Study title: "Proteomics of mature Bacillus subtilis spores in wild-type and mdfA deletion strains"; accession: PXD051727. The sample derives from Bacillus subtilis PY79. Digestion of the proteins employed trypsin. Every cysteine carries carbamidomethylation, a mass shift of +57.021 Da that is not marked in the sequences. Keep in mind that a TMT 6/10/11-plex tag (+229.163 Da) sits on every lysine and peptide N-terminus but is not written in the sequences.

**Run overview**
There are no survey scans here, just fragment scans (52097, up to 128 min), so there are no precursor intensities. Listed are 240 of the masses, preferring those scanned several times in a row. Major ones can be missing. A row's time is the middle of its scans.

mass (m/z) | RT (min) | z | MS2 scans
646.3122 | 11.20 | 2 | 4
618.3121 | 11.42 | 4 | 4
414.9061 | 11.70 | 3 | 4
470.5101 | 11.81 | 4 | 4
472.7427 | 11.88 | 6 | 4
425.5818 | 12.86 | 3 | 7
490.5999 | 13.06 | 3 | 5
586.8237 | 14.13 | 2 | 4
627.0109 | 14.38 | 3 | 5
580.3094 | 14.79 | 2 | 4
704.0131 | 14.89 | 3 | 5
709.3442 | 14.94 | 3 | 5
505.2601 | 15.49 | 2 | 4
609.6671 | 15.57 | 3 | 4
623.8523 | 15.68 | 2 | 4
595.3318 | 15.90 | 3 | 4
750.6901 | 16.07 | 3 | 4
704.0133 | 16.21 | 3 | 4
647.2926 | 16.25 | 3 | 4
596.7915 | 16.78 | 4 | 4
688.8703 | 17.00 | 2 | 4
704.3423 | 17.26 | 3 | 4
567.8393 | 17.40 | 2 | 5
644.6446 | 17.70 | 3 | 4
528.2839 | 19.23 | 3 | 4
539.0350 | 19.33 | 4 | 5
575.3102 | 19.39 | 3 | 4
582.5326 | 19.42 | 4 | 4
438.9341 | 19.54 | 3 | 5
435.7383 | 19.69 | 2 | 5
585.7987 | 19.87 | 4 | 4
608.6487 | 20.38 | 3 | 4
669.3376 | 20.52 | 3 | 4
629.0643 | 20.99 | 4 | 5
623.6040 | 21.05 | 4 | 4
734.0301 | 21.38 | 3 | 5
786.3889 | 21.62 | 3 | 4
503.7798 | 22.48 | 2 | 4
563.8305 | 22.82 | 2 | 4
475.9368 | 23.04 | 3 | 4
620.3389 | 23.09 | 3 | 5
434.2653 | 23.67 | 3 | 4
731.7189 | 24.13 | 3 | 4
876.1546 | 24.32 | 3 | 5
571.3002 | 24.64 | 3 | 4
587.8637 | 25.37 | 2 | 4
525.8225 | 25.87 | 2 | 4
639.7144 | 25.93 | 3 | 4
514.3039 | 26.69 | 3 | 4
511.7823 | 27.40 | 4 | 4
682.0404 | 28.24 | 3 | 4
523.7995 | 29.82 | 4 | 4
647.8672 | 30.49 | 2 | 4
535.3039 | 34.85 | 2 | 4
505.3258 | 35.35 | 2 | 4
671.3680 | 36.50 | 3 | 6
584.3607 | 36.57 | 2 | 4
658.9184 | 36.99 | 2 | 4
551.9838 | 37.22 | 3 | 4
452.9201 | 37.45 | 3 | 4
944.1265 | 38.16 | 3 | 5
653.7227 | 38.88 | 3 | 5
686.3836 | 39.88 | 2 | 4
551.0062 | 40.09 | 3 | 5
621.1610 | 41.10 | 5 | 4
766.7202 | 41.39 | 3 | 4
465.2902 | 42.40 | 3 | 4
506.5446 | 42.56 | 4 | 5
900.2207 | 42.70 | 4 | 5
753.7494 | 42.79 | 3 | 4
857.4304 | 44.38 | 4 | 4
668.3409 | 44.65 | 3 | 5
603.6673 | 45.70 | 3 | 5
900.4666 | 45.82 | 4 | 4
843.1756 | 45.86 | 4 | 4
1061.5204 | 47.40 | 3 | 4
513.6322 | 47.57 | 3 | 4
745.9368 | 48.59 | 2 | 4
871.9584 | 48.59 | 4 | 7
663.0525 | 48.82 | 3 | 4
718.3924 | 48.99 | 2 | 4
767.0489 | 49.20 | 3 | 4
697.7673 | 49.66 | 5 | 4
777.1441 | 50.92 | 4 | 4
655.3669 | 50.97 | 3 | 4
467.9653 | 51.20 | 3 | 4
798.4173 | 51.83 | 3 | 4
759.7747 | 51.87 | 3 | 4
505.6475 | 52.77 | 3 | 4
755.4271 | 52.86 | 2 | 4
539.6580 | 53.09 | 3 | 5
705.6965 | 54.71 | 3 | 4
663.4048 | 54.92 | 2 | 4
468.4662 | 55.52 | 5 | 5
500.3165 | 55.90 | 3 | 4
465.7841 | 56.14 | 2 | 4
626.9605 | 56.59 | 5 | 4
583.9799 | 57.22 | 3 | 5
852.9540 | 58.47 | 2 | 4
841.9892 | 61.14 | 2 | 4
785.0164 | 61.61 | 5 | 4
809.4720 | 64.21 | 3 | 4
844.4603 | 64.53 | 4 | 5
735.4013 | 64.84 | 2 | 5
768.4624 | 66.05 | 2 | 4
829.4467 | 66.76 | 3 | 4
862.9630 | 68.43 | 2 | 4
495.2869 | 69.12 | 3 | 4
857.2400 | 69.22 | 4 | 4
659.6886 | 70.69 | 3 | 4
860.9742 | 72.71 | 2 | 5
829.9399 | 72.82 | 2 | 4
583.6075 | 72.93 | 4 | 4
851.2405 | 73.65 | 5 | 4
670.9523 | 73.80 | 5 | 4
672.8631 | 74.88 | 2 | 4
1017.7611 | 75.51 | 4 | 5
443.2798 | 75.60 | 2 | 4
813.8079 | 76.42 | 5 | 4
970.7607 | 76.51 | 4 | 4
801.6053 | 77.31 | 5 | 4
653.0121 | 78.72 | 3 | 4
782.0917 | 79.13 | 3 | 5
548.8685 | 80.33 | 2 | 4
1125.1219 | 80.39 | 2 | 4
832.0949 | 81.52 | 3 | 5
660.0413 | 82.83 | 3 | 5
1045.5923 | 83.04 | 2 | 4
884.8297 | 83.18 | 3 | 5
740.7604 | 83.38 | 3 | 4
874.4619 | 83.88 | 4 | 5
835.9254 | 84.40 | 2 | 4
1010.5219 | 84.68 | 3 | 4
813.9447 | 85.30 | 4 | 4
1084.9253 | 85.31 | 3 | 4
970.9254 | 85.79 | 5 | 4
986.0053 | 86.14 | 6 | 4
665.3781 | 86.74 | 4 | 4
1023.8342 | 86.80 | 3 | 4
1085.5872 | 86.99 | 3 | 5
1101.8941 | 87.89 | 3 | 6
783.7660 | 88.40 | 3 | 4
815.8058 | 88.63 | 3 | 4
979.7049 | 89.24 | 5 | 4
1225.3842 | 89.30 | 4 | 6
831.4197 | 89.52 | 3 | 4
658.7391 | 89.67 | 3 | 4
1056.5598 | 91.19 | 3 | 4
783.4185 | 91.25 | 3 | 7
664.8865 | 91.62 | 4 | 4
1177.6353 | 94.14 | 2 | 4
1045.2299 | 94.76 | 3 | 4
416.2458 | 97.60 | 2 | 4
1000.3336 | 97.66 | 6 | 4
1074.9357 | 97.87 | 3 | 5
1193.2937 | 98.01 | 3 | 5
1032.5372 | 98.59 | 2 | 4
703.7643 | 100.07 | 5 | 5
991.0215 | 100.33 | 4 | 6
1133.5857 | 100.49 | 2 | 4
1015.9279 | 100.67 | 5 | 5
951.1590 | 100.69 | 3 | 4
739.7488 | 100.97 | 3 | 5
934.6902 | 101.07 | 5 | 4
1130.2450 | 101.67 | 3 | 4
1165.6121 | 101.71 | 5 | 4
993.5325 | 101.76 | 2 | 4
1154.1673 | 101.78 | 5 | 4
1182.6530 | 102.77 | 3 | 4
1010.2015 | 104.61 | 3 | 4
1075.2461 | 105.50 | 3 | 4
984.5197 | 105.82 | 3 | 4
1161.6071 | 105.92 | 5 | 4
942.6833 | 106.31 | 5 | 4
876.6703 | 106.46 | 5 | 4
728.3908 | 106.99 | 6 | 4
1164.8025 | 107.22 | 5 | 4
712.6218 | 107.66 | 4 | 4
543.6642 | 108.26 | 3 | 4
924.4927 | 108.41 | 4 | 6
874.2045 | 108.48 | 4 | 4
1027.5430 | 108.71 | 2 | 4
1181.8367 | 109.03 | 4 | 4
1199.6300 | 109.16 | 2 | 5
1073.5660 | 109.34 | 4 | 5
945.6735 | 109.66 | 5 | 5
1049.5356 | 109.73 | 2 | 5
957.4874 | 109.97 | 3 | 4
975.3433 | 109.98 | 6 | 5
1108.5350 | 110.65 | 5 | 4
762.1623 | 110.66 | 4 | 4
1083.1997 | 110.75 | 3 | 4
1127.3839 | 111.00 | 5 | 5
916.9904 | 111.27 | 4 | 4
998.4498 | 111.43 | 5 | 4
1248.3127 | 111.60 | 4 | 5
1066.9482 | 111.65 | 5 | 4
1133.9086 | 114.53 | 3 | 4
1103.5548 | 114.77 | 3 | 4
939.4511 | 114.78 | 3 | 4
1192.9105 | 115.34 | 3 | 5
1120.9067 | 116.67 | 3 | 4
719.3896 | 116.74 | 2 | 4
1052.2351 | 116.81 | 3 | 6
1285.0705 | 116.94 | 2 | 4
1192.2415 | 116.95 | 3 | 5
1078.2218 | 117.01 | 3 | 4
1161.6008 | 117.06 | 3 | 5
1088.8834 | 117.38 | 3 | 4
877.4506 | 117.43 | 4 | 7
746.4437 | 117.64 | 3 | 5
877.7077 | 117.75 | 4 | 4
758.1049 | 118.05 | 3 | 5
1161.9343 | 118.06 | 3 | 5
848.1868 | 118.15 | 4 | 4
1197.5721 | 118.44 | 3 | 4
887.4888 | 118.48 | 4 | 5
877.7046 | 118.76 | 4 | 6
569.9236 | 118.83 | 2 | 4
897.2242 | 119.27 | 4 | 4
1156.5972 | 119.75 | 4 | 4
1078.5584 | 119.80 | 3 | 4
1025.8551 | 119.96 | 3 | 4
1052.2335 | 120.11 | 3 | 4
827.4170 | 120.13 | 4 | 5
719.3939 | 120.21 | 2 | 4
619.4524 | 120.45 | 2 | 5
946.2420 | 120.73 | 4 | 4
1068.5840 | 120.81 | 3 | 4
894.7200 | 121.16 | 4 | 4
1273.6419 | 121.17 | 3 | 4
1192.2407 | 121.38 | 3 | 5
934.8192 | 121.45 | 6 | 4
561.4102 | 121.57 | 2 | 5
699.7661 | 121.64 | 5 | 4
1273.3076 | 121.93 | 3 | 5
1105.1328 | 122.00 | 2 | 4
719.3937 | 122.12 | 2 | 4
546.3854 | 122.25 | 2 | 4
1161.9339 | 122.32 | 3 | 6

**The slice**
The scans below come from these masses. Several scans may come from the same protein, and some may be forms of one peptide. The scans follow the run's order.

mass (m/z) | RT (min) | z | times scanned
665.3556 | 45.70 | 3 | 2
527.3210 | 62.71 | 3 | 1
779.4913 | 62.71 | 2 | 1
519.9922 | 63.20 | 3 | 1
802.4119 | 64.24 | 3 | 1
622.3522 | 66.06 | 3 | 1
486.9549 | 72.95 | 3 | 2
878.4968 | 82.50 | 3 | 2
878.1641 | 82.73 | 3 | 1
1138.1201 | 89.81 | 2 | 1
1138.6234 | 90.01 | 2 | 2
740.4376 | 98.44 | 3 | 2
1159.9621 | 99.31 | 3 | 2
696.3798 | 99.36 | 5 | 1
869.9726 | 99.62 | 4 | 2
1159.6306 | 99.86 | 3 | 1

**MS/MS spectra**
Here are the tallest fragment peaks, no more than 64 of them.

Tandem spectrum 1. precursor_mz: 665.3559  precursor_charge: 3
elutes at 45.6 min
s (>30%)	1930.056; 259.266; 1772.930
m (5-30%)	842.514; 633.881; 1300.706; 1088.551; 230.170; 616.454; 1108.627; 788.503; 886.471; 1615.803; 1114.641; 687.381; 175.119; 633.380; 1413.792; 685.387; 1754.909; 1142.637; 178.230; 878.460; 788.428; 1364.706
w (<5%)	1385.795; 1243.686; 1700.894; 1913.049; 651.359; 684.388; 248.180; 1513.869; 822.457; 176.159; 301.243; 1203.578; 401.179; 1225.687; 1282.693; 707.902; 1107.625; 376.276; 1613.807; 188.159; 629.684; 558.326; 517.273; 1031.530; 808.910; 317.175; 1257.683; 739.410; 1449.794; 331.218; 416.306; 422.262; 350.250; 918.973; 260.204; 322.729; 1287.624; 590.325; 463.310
Best candidate: GKM(+15.99)DGGWTGIVNER
ID confidence: 0.90
Runners-up: none
Peak labels: 175.12: y1, 230.17: intact tag, 322.73: b2^2, 401.18: y3-NH3, 517.27: y4, 616.45: a2, 687.38: y6, 788.43: y7, 842.51: b4-CH4SO, 1031.53: y9, 1088.55: y10, 1142.64: b7-CH4SO, 1203.58: y11, 1243.69: b8-CH4SO, 1300.71: b9-CH4SO, 1364.71: b9, 1413.79: b10-CH4SO

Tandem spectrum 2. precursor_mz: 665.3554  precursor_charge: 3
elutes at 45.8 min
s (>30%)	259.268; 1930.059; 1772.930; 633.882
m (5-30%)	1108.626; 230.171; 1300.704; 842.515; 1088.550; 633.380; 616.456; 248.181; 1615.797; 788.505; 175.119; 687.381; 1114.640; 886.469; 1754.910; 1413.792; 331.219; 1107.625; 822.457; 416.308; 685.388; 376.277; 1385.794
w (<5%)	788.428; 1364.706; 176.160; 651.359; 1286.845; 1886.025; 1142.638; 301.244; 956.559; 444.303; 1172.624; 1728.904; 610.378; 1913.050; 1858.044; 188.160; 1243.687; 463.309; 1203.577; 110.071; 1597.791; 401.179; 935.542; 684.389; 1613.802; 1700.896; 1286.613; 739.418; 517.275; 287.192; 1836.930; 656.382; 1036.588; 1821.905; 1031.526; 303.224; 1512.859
The same precursor as scan 1 and at about the same time. Shared peaks include scan 1's b9, y1, y4, y6, y7, y9, y10 and y11.
Best candidate: GKM(+15.99)DGGWTGIVNER
ID confidence: 0.90
Runners-up: none
Peak labels: 175.12: y1, 230.17: intact tag, 287.19: b1, 401.18: y3-NH3, 517.28: y4, 616.46: a2, 687.38: y6, 788.43: y7, 842.52: b4-CH4SO, 956.56: b6-CH4SO, 1031.53: y9, 1088.55: y10, 1142.64: b7-CH4SO, 1203.58: y11, 1243.69: b8-CH4SO, 1286.61: y12-CH4SO, 1300.70: b9-CH4SO, 1364.71: b9, 1413.79: b10-CH4SO, 1512.86: b11-CH4SO

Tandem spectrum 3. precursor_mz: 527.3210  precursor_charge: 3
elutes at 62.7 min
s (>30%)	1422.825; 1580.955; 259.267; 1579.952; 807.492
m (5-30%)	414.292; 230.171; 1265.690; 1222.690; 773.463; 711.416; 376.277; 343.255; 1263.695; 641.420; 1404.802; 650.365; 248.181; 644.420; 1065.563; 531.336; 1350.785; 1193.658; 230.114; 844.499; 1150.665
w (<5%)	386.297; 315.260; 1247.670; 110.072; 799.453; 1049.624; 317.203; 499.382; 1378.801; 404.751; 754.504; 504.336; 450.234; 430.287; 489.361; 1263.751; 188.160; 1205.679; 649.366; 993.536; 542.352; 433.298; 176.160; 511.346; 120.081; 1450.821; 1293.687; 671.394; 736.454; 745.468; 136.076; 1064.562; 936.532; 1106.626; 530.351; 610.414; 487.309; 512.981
Best candidate: no peptide assigned

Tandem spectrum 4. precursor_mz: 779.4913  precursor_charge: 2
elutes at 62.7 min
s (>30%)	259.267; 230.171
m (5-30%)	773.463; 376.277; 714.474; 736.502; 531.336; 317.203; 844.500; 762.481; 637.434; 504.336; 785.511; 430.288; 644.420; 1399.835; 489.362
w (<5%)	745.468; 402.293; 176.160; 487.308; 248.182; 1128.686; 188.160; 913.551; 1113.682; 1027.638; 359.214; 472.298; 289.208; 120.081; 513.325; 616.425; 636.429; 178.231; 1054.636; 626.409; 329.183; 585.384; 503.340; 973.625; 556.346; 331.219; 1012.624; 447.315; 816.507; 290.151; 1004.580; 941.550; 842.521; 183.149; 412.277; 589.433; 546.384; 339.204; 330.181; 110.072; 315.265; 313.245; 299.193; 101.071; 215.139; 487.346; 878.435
Best candidate: SITLEAPIQK
ID confidence: 0.90
Runners-up: none
Peak labels: 101.07: imm. Q, 230.17: intact tag, 289.21: a1, 317.20: b1, 339.20: int PIQ, 376.28: y1, 402.29: a2, 412.28: b2-H2O, 430.29: b2, 487.31: y2-NH3, 503.34: a3, 504.34: y2, 513.33: b3-H2O, 531.34: b3, 616.43: a4, 626.41: b4-H2O, 644.42: b4, 714.47: y4, 745.47: a5, 773.46: b5, 785.51: y5, 816.51: a6, 844.50: b6, 941.55: b7, 1027.64: y7, 1054.64: b8, 1128.69: y8

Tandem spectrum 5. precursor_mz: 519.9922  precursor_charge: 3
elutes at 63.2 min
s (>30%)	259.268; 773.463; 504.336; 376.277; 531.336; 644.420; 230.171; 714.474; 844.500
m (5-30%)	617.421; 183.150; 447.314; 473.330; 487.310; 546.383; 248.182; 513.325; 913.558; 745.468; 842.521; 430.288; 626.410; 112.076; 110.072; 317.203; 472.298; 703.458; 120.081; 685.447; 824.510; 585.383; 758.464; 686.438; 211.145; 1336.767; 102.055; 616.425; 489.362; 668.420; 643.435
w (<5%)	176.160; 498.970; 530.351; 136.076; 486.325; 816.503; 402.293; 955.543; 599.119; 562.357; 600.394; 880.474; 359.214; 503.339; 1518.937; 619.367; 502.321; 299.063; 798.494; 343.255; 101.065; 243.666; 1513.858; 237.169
Same neutral mass as scan 4, at another charge and at about the same time. Shared peaks include that scan's b2, b3, b4, b5, b6, y1, y2 and y4.
Best candidate: SITLEAPIQK
ID confidence: 0.99
Runners-up: none
Peak labels: 102.06: imm. E, 183.15: int PI-CO, 211.15: int PI, 230.17: intact tag, 317.20: b1, 376.28: y1, 402.29: a2, 430.29: b2, 486.33: y2-H2O, 487.31: y2-NH3, 503.34: a3, 504.34: y2, 513.33: b3-H2O, 531.34: b3, 600.39: y3-NH3, 616.43: a4, 617.42: y3, 626.41: b4-H2O, 644.42: b4, 714.47: y4, 745.47: a5, 773.46: b5, 816.50: a6, 844.50: b6

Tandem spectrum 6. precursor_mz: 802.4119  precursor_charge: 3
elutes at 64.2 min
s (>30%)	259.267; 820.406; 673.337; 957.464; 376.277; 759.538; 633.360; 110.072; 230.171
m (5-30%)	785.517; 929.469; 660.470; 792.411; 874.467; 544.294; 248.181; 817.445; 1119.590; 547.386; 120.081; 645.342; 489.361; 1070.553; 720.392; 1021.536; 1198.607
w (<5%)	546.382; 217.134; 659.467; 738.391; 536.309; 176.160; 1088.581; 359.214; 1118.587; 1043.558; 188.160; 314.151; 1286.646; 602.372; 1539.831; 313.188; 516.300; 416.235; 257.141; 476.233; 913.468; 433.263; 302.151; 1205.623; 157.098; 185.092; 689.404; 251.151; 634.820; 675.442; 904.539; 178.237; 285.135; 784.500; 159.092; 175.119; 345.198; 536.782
Best candidate: EGQEFHLQSPFGPSPCK selected as M+2
ID confidence: 0.99
Runners-up: none
Peak labels: 110.07: imm. H, 120.08: imm. F, 157.10: int SP-CO, 185.09: int SP, 230.17: intact tag, 251.15: int HL, 257.14: int FH-CO, 285.14: int FH, 302.15: int PFG, 359.21: b1, 376.28: y1, 416.24: b2, 516.30: a3, 536.31: y2, 544.29: b3, 633.36: y3, 645.34: a4, 673.34: b4, 720.39: y4, 792.41: y12^2, 817.45: y5, 820.41: b5, 874.47: y6, 929.47: a6, 957.46: b6, 1021.54: y7, 1070.55: b7, 1118.59: y8, 1119.59: y8+i, 1198.61: b8, 1205.62: y9

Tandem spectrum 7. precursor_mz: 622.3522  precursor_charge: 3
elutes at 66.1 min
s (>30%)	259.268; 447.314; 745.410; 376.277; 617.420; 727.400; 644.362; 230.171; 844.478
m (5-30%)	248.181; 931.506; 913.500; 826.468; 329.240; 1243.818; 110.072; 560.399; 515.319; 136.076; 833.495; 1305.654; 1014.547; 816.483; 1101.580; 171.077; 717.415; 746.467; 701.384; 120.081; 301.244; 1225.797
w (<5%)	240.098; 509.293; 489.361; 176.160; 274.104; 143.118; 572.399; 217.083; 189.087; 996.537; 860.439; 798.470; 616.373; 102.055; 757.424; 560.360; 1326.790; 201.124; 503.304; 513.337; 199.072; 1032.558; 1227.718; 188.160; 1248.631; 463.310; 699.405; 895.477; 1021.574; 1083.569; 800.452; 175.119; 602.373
Best candidate: VWETVSTSEGIAK
ID confidence: 0.99
Runners-up: none
Peak labels: 102.06: imm. E, 171.08: int ST-H2O, 189.09: int ST, 199.07: int SE-H2O, 201.12: int TV, 217.08: int SE, 230.17: intact tag, 274.10: int SEG, 301.24: a1, 329.24: b1, 376.28: y1, 447.31: y2, 515.32: b2, 560.40: y3, 616.37: a3, 617.42: y4, 644.36: b3, 717.42: a4, 727.40: b4-H2O, 745.41: b4, 746.47: y5, 816.48: a5, 826.47: b5-H2O, 833.50: y6, 844.48: b5, 913.50: b6-H2O, 931.51: b6, 1014.55: b7-H2O, 1021.57: y8, 1032.56: b7, 1101.58: b8-H2O, 1248.63: b9, 1305.65: b10

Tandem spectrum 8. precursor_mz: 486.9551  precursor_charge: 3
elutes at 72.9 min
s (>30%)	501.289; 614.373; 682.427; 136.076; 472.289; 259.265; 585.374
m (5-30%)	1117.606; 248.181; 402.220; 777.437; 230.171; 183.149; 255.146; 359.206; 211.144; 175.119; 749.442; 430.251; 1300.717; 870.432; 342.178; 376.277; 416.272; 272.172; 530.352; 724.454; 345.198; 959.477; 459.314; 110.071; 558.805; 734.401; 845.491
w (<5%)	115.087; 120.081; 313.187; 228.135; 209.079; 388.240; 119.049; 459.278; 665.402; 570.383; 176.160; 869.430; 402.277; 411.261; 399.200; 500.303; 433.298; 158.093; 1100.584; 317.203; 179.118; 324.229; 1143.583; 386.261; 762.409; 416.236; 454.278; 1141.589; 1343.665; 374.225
Best candidate: DGVLYPLISPR
ID confidence: 0.99
Runners-up: none
Peak labels: 136.08: imm. Y, 158.09: y1-NH3, 175.12: y1, 183.15: int PL-CO, 211.14: int PL, 228.14: y4-NH3^2, 230.17: intact tag, 255.15: y2-NH3, 272.17: y2, 317.20: a1, 324.23: int PLI, 342.18: y3-NH3, 345.20: b1, 359.21: y3, 374.23: a2, 402.22: b2, 411.26: int PLIS, 454.28: y4-H2O, 472.29: y4, 501.29: b3, 585.37: y5, 614.37: b4, 665.40: y6-NH3, 682.43: y6, 749.44: a5, 777.44: b5, 845.49: y7

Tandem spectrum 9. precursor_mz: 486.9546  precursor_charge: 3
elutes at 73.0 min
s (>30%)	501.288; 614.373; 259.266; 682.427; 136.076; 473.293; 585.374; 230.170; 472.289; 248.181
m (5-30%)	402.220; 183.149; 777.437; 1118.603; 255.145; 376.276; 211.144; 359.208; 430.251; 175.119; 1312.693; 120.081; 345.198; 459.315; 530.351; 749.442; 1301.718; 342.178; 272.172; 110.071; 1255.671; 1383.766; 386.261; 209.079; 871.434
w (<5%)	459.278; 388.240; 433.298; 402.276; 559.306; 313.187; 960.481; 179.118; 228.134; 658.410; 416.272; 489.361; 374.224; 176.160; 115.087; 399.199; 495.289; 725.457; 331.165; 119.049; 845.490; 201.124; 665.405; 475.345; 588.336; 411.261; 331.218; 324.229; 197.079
The same precursor as scan 8 and at about the same time. Recurring here: scan 8's b5, y1, y2, y3, y4, y5, y6 and y7.
Best candidate: DGVLYPLISPR
ID confidence: 0.99
Runners-up: none
Peak labels: 136.08: imm. Y, 175.12: y1, 183.15: int PL-CO, 201.12: int IS, 211.14: int PL, 228.13: y4-NH3^2, 230.17: intact tag, 255.15: y2-NH3, 272.17: y2, 324.23: int PLI, 342.18: y3-NH3, 345.20: b1, 359.21: y3, 374.22: a2, 402.22: b2, 411.26: int PLIS, 472.29: y4, 473.29: a3, 501.29: b3, 585.37: y5, 614.37: b4, 665.41: y6-NH3, 682.43: y6, 749.44: a5, 777.44: b5, 845.49: y7

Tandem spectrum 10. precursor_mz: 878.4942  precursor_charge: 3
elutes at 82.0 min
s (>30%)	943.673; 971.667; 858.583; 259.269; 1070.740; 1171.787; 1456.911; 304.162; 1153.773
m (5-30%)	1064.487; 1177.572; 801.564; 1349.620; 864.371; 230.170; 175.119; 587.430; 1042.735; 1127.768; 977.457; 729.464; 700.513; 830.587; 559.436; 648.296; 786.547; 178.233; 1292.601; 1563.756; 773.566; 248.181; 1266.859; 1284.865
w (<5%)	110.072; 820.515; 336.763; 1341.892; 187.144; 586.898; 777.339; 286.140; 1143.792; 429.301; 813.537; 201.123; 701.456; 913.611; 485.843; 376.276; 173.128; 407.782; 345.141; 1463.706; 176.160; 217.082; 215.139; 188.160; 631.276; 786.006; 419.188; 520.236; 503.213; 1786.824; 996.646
Best candidate: KLTGIVTLGDLSLSEQTN(+0.98)ER
ID confidence: 0.99
Runners-up: none
Peak labels: 173.13: int VT-CO, 175.12: y1, 187.14: int LT-CO, 201.12: int VT, 215.14: int LT, 217.08: int SE, 230.17: intact tag, 286.14: int LGD, 304.16: y2, 345.14: int SEQ, 419.19: y3, 503.21: y4-NH3, 520.24: y4, 559.44: a1, 587.43: b1, 631.28: y5-NH3, 648.30: y5, 700.51: b2, 773.57: a3, 777.34: y6, 801.56: b3, 820.52: b12-NH3^2, 830.59: a4, 858.58: b4, 864.37: y7, 943.67: a5, 971.67: b5, 977.46: y8, 1042.74: a6, 1064.49: y9, 1070.74: b6, 1143.79: a7, 1153.77: b7-H2O, 1171.79: b7, 1177.57: y10, 1266.86: b8-H2O, 1284.87: b8, 1292.60: y11, 1341.89: b9, 1349.62: y12, 1456.91: b10, 1563.76: y14

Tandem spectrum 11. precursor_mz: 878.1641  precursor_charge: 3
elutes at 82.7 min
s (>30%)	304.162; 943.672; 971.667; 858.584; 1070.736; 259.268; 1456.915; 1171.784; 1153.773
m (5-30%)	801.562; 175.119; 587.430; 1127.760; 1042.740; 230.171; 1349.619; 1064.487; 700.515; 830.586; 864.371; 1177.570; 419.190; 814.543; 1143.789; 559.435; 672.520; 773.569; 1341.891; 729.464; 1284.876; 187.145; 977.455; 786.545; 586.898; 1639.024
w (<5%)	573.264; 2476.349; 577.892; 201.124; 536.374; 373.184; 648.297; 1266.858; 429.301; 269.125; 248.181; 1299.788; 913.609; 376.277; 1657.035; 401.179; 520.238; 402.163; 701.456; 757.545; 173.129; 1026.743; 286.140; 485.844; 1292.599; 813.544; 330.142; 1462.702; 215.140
Compared with scan 10, this peptide measures about 0.99 Da lighter. The peaks in common include that scan's b5, b6, b7, b8, b9, b10, y1 and y2.
Best candidate: KLTGIVTLGDLSLSEQTNER
ID confidence: 0.90
Runners-up: none
Peak labels: 173.13: int VT-CO, 175.12: y1, 187.15: int LT-CO, 201.12: int VT, 215.14: int LT, 230.17: intact tag, 286.14: int LGD, 304.16: y2, 401.18: y3-NH3, 559.44: a1, 587.43: b1, 672.52: a2, 700.52: b2, 773.57: a3, 801.56: b3, 830.59: a4, 858.58: b4, 943.67: a5, 971.67: b5, 1042.74: a6, 1070.74: b6, 1143.79: a7, 1153.77: b7-H2O, 1171.78: b7, 1266.86: b8-H2O, 1284.88: b8, 1341.89: b9, 1456.92: b10, 1639.02: b12-H2O, 1657.04: b12

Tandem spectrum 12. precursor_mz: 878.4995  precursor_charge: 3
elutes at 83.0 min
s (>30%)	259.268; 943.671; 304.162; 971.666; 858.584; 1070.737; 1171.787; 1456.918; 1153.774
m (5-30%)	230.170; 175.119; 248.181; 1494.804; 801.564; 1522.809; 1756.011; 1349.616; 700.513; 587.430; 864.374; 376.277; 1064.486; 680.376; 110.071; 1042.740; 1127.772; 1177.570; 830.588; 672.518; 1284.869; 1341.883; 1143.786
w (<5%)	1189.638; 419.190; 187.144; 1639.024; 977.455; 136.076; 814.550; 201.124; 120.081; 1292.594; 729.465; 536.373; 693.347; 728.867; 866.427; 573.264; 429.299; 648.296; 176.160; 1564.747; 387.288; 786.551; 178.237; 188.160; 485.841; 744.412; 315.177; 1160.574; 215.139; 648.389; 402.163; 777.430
The same precursor as scan 10. Recurring here: scan 10's y3, y5, y7, y8, y9, y10, y11 and y12.
Best candidate: KLTGIVTLGDLSLSEQTN(+0.98)ER
ID confidence: 0.99
Runners-up: none
Peak labels: 175.12: y1, 187.14: int LT-CO, 201.12: int VT, 215.14: int LT, 230.17: intact tag, 304.16: y2, 402.16: y3-NH3, 419.19: y3, 587.43: b1, 648.30: y5, 672.52: a2, 700.51: b2, 801.56: b3, 830.59: a4, 858.58: b4, 864.37: y7, 943.67: a5, 971.67: b5, 977.46: y8, 1042.74: a6, 1064.49: y9, 1070.74: b6, 1143.79: a7, 1153.77: b7-H2O, 1171.79: b7, 1177.57: y10, 1284.87: b8, 1292.59: y11, 1341.88: b9, 1349.62: y12, 1456.92: b10, 1639.02: b12-H2O

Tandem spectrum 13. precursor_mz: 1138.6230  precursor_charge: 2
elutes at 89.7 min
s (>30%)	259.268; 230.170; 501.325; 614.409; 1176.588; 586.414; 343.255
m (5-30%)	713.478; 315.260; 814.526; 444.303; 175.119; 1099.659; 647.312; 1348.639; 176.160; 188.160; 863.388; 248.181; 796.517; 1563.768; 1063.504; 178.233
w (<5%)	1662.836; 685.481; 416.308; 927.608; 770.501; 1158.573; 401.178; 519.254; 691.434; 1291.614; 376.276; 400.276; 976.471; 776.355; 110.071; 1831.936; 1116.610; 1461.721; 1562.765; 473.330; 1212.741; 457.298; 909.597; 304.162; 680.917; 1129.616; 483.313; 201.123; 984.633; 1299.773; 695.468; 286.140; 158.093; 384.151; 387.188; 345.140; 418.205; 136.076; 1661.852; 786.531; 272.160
Best candidate: LTGIVTLGDLSLSEQTNER selected as M+1
ID confidence: 0.99
Runners-up: none
Peak labels: 158.09: y1-NH3, 175.12: y1, 201.12: int VT, 230.17: intact tag, 272.16: int TGI, 286.14: int LGD, 304.16: y2, 315.26: a1, 343.26: b1, 345.14: int SEQ, 387.19: int TLGD, 401.18: y3-NH3, 416.31: a2, 418.21: y3, 444.30: b2, 473.33: a3, 483.31: b3-H2O, 501.33: b3, 519.25: y4, 586.41: a4, 614.41: b4, 647.31: y5, 685.48: a5, 695.47: b5-H2O, 713.48: b5, 776.36: y6, 786.53: a6, 796.52: b6-H2O, 814.53: b6, 863.39: y7, 909.60: b7-H2O, 927.61: b7, 976.47: y8, 984.63: b8, 1063.50: y9, 1099.66: b9, 1129.62: p-NH3^2, 1158.57: y10-H2O, 1176.59: y10, 1212.74: b10, 1291.61: y11, 1299.77: b11, 1348.64: y12, 1461.72: y13, 1562.77: y14, 1563.77: y14+i, 1661.85: y15, 1831.94: y17

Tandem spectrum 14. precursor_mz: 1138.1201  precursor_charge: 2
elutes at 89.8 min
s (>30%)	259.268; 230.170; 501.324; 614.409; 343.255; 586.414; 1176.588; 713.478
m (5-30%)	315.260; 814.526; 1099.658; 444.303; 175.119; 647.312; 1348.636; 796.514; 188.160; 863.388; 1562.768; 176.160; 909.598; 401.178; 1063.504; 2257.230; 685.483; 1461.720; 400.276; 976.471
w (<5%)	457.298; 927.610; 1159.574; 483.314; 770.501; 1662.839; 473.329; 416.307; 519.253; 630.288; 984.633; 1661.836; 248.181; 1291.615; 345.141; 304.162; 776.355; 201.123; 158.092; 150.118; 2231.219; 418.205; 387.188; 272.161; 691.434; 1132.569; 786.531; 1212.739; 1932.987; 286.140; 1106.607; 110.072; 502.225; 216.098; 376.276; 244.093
Relative to scan 11, this peptide measures about 357.24 Da lighter. The peaks in common include that scan's y1 and y2. Shifted by that mass: that scan's b5 to 614.41 (b4 here), b6 to 713.48 (b5 here), b7 to 814.53 (b6 here), b8 to 927.61 (b7 here), b9 to 984.63 (b8 here).
Best candidate: LTGIVTLGDLSLSEQTNER
ID confidence: 0.99
Runners-up: none
Peak labels: 158.09: y1-NH3, 175.12: y1, 201.12: int VT, 216.10: int TN, 230.17: intact tag, 244.09: int NE, 272.16: int TGI, 286.14: int LGD, 304.16: y2, 315.26: a1, 343.26: b1, 345.14: int SEQ, 387.19: int TLGD, 401.18: y3-NH3, 416.31: a2, 418.21: y3, 444.30: b2, 473.33: a3, 483.31: b3-H2O, 501.32: b3, 502.23: y4-NH3, 519.25: y4, 586.41: a4, 614.41: b4, 630.29: y5-NH3, 647.31: y5, 685.48: a5, 713.48: b5, 776.36: y6, 786.53: a6, 796.51: b6-H2O, 814.53: b6, 863.39: y7, 909.60: b7-H2O, 927.61: b7, 976.47: y8, 984.63: b8, 1063.50: y9, 1099.66: b9, 1176.59: y10, 1212.74: b10, 1291.62: y11, 1348.64: y12, 1461.72: y13, 1562.77: y14, 1661.84: y15, 1662.84: y15+i, 1932.99: y18

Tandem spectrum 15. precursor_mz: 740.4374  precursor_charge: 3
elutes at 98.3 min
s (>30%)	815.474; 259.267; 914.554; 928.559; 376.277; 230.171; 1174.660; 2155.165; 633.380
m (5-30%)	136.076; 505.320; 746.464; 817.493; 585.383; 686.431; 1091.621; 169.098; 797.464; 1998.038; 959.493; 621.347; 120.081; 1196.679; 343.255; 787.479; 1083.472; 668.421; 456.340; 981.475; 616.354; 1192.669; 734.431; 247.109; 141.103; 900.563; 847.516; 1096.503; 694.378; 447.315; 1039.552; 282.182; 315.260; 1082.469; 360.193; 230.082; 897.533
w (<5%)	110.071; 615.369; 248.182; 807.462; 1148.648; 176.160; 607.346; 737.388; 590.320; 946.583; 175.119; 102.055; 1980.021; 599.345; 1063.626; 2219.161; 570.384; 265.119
Best candidate: LLETELYTLPALQEK
ID confidence: 0.99
Runners-up: none
Peak labels: 102.06: imm. E, 136.08: imm. Y, 141.10: int PA-CO, 169.10: int PA, 230.17: intact tag, 247.11: int YT-H2O, 265.12: int YT, 282.18: int LPA, 315.26: a1, 343.26: b1, 376.28: y1, 456.34: b2, 505.32: y2, 585.38: b3, 615.37: y3-H2O, 616.35: y3-NH3, 633.38: y3, 668.42: b4-H2O, 686.43: b4, 734.43: p-H2O^3, 746.46: y4, 787.48: a5, 797.46: b5-H2O, 815.47: b5, 817.49: y5, 897.53: y6-NH3, 900.56: a6, 914.55: y6, 928.56: b6, 1063.63: a7, 1091.62: b7, 1174.66: b8-H2O, 1192.67: b8

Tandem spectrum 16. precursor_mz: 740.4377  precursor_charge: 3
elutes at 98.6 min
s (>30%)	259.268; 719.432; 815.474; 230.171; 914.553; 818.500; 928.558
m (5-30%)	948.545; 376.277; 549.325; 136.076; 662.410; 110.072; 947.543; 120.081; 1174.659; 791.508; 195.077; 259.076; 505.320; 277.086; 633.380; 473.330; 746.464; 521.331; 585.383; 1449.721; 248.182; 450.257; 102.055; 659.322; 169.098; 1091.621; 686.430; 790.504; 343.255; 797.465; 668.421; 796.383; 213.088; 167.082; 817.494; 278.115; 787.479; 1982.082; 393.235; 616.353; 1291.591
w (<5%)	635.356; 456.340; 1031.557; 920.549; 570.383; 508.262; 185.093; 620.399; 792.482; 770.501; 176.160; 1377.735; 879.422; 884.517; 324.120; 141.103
The same precursor as scan 15 and at about the same time. The peaks in common include scan 15's b6, b7, y1, y2, y3, y4, y5 and y6.
Best candidate: LLETELYTLPALQEK
ID confidence: 0.99
Runners-up: none
Peak labels: 102.06: imm. E, 136.08: imm. Y, 230.17: intact tag, 343.26: b1, 376.28: y1, 456.34: b2, 505.32: y2, 585.38: b3, 616.35: y3-NH3, 633.38: y3, 668.42: b4-H2O, 686.43: b4, 746.46: y4, 787.48: a5, 797.47: b5-H2O, 815.47: b5, 817.49: y5, 914.55: y6, 928.56: b6, 1091.62: b7, 1174.66: b8-H2O

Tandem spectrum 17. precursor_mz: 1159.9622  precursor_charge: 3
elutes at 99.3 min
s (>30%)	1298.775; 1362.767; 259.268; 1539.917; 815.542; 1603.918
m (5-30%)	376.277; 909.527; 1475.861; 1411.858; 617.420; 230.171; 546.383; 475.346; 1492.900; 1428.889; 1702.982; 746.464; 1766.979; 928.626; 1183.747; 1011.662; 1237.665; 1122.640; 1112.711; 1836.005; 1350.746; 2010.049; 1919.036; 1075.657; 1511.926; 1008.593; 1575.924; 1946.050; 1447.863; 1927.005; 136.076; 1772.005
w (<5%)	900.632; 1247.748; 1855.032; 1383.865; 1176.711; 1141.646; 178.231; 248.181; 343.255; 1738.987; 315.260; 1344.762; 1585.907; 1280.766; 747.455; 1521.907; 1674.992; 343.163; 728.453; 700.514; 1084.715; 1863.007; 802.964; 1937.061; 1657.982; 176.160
Best candidate: IKDLM(+15.99)TADLQYCTVLDNVYEAAVK selected as M+1
ID confidence: 0.99
Runners-up: none
Peak labels: 136.08: imm. Y, 230.17: intact tag, 315.26: a1, 343.16: int LDN, 343.26: b1, 376.28: y1, 475.35: y2, 546.38: y3, 617.42: y4, 700.51: b2, 728.45: y5-H2O, 746.46: y5, 815.54: b3, 900.63: a4, 909.53: y6, 928.63: b4, 1008.59: y7, 1011.66: b5-CH4SO, 1075.66: b5, 1112.71: b6-CH4SO, 1122.64: y8, 1176.71: b6, 1183.75: b7-CH4SO, 1237.67: y9, 1247.75: b7, 1298.78: b8-CH4SO, 1344.76: b8-H2O, 1350.75: y10, 1362.77: b8, 1411.86: b9-CH4SO, 1447.86: a9, 1475.86: b9, 1539.92: b10-CH4SO, 1575.92: a10, 1585.91: b10-H2O, 1603.92: b10, 1702.98: b11-CH4SO, 1738.99: a11, 1766.98: b11, 1863.01: b12-CH4SO, 1927.01: b12, 2010.05: b13-H2O

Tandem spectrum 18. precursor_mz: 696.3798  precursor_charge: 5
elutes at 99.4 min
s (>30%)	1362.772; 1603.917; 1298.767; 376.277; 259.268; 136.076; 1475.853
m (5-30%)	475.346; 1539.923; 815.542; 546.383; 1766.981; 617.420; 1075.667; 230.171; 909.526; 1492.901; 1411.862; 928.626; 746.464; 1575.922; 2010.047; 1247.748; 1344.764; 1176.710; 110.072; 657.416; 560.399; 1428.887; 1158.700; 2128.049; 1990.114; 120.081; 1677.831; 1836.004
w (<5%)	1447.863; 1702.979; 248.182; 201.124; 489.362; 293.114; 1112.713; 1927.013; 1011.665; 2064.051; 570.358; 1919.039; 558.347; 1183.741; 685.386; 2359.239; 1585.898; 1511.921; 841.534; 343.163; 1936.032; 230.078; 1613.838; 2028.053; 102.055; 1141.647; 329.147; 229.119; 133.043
Best candidate: IKDLM(+15.99)TADLQYCTVLDNVYEAAVK selected as M+1
ID confidence: 0.95
Runners-up: none
Peak labels: 102.06: imm. E, 133.04: imm. C(cam), 136.08: imm. Y, 201.12: int TV, 229.12: int DL, 230.08: int DN, 230.17: intact tag, 293.11: int YE, 329.15: int DNV, 343.16: int LDN, 376.28: y1, 475.35: y2, 546.38: y3, 617.42: y4, 746.46: y5, 815.54: b3, 909.53: y6, 928.63: b4, 1011.67: b5-CH4SO, 1075.67: b5, 1112.71: b6-CH4SO, 1158.70: b6-H2O, 1176.71: b6, 1183.74: b7-CH4SO, 1247.75: b7, 1344.76: b8-H2O, 1362.77: b8, 1411.86: b9-CH4SO, 1447.86: a9, 1475.85: b9, 1539.92: b10-CH4SO, 1575.92: a10, 1585.90: b10-H2O, 1603.92: b10, 1702.98: b11-CH4SO, 1766.98: b11, 1927.01: b12, 2010.05: b13-H2O, 2028.05: b13

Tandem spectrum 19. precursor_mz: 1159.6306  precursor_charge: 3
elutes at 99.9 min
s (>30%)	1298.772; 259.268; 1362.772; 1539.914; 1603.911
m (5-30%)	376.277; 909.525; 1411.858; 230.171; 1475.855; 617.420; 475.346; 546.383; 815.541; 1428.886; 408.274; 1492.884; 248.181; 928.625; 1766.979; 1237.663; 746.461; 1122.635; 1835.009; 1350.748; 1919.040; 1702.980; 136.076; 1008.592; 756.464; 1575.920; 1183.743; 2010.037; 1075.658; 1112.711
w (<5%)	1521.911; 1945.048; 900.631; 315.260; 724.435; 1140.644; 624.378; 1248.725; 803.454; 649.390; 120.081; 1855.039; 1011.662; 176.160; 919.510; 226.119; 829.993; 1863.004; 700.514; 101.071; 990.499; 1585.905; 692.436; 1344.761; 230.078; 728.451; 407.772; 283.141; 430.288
Best candidate: IKDLM(+15.99)TADLQYCTVLDNVYEAAVK
ID confidence: 0.99
Runners-up: none
Peak labels: 101.07: imm. Q, 136.08: imm. Y, 230.08: int DN, 230.17: intact tag, 315.26: a1, 376.28: y1, 408.27: b3^2, 475.35: y2, 546.38: y3, 617.42: y4, 624.38: b7^2, 700.51: b2, 728.45: y5-H2O, 746.46: y5, 815.54: b3, 900.63: a4, 909.53: y6, 928.63: b4, 1008.59: y7, 1011.66: b5-CH4SO, 1075.66: b5, 1112.71: b6-CH4SO, 1122.64: y8, 1183.74: b7-CH4SO, 1237.66: y9, 1298.77: b8-CH4SO, 1344.76: b8-H2O, 1350.75: y10, 1362.77: b8, 1411.86: b9-CH4SO, 1475.86: b9, 1539.91: b10-CH4SO, 1575.92: a10, 1585.91: b10-H2O, 1603.91: b10, 1702.98: b11-CH4SO, 1766.98: b11, 1863.00: b12-CH4SO, 2010.04: b13-H2O

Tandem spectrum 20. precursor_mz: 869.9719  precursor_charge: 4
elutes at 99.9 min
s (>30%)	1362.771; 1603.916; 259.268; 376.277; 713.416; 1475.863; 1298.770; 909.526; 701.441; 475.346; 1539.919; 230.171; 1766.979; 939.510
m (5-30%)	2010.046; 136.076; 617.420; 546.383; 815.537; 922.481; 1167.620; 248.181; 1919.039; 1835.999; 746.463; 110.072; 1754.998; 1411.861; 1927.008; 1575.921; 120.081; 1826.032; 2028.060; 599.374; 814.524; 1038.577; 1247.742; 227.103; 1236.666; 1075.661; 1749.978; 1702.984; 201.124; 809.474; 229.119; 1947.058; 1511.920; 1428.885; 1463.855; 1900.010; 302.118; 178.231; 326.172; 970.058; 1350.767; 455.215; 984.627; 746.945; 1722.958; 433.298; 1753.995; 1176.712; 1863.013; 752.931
The same neutral mass as scan 19, in a different charge state and at about the same time. Recurring here: scan 19's b10, b11, y1, y2, y3, y4, y5 and y6.
Best candidate: IKDLM(+15.99)TADLQYCTVLDNVYEAAVK
ID confidence: 0.99
Runners-up: none
Peak labels: 136.08: imm. Y, 201.12: int TV, 229.12: int DL, 230.17: intact tag, 376.28: y1, 475.35: y2, 546.38: y3, 617.42: y4, 746.46: y5, 815.54: b3, 909.53: y6, 1075.66: b5, 1176.71: b6, 1247.74: b7, 1298.77: b8-CH4SO, 1362.77: b8, 1411.86: b9-CH4SO, 1475.86: b9, 1539.92: b10-CH4SO, 1575.92: a10, 1603.92: b10, 1702.98: b11-CH4SO, 1766.98: b11, 1863.01: b12-CH4SO, 1927.01: b12, 2010.05: b13-H2O, 2028.06: b13

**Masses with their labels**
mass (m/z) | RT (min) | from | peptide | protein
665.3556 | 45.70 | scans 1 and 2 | GKM(+15.99)DGGWTGIVNER | yndB
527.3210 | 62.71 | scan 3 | no label | -
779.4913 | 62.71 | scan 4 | SITLEAPIQK | yndB
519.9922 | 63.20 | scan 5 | SITLEAPIQK | yndB
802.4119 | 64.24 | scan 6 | EGQEFHLQSPFGPSPCK selected as M+2 | yndB
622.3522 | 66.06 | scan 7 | VWETVSTSEGIAK | yndB
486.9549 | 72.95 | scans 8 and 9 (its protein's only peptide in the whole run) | DGVLYPLISPR | cdaS (rests on one peptide)
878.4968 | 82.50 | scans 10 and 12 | KLTGIVTLGDLSLSEQTN(+0.98)ER | ylbB
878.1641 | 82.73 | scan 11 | KLTGIVTLGDLSLSEQTNER | ylbB
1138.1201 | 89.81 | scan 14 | LTGIVTLGDLSLSEQTNER | ylbB
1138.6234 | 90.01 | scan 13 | LTGIVTLGDLSLSEQTNER selected as M+1 | ylbB
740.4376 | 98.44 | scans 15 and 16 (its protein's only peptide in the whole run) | LLETELYTLPALQEK | comER (rests on one peptide)
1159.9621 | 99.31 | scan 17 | IKDLM(+15.99)TADLQYCTVLDNVYEAAVK selected as M+1 | ylbB
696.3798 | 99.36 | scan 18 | IKDLM(+15.99)TADLQYCTVLDNVYEAAVK selected as M+1 | ylbB
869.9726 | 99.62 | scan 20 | IKDLM(+15.99)TADLQYCTVLDNVYEAAVK | ylbB
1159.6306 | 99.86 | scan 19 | IKDLM(+15.99)TADLQYCTVLDNVYEAAVK | ylbB

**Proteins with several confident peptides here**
- Scans 1, 2, 4, 5, 6 and 7: 4 peptides of Uncharacterized protein YndB (yndB, O31806). These scans cover residues 15-37, 48-64 and 124-137 of its 144 residues.
- Scans 10, 11, 12, 13, 14, 17, 18, 19 and 20: 3 peptides of Uncharacterized protein YlbB (ylbB, O34682). These scans cover residues 4-27 and 109-128 of its 148 residues.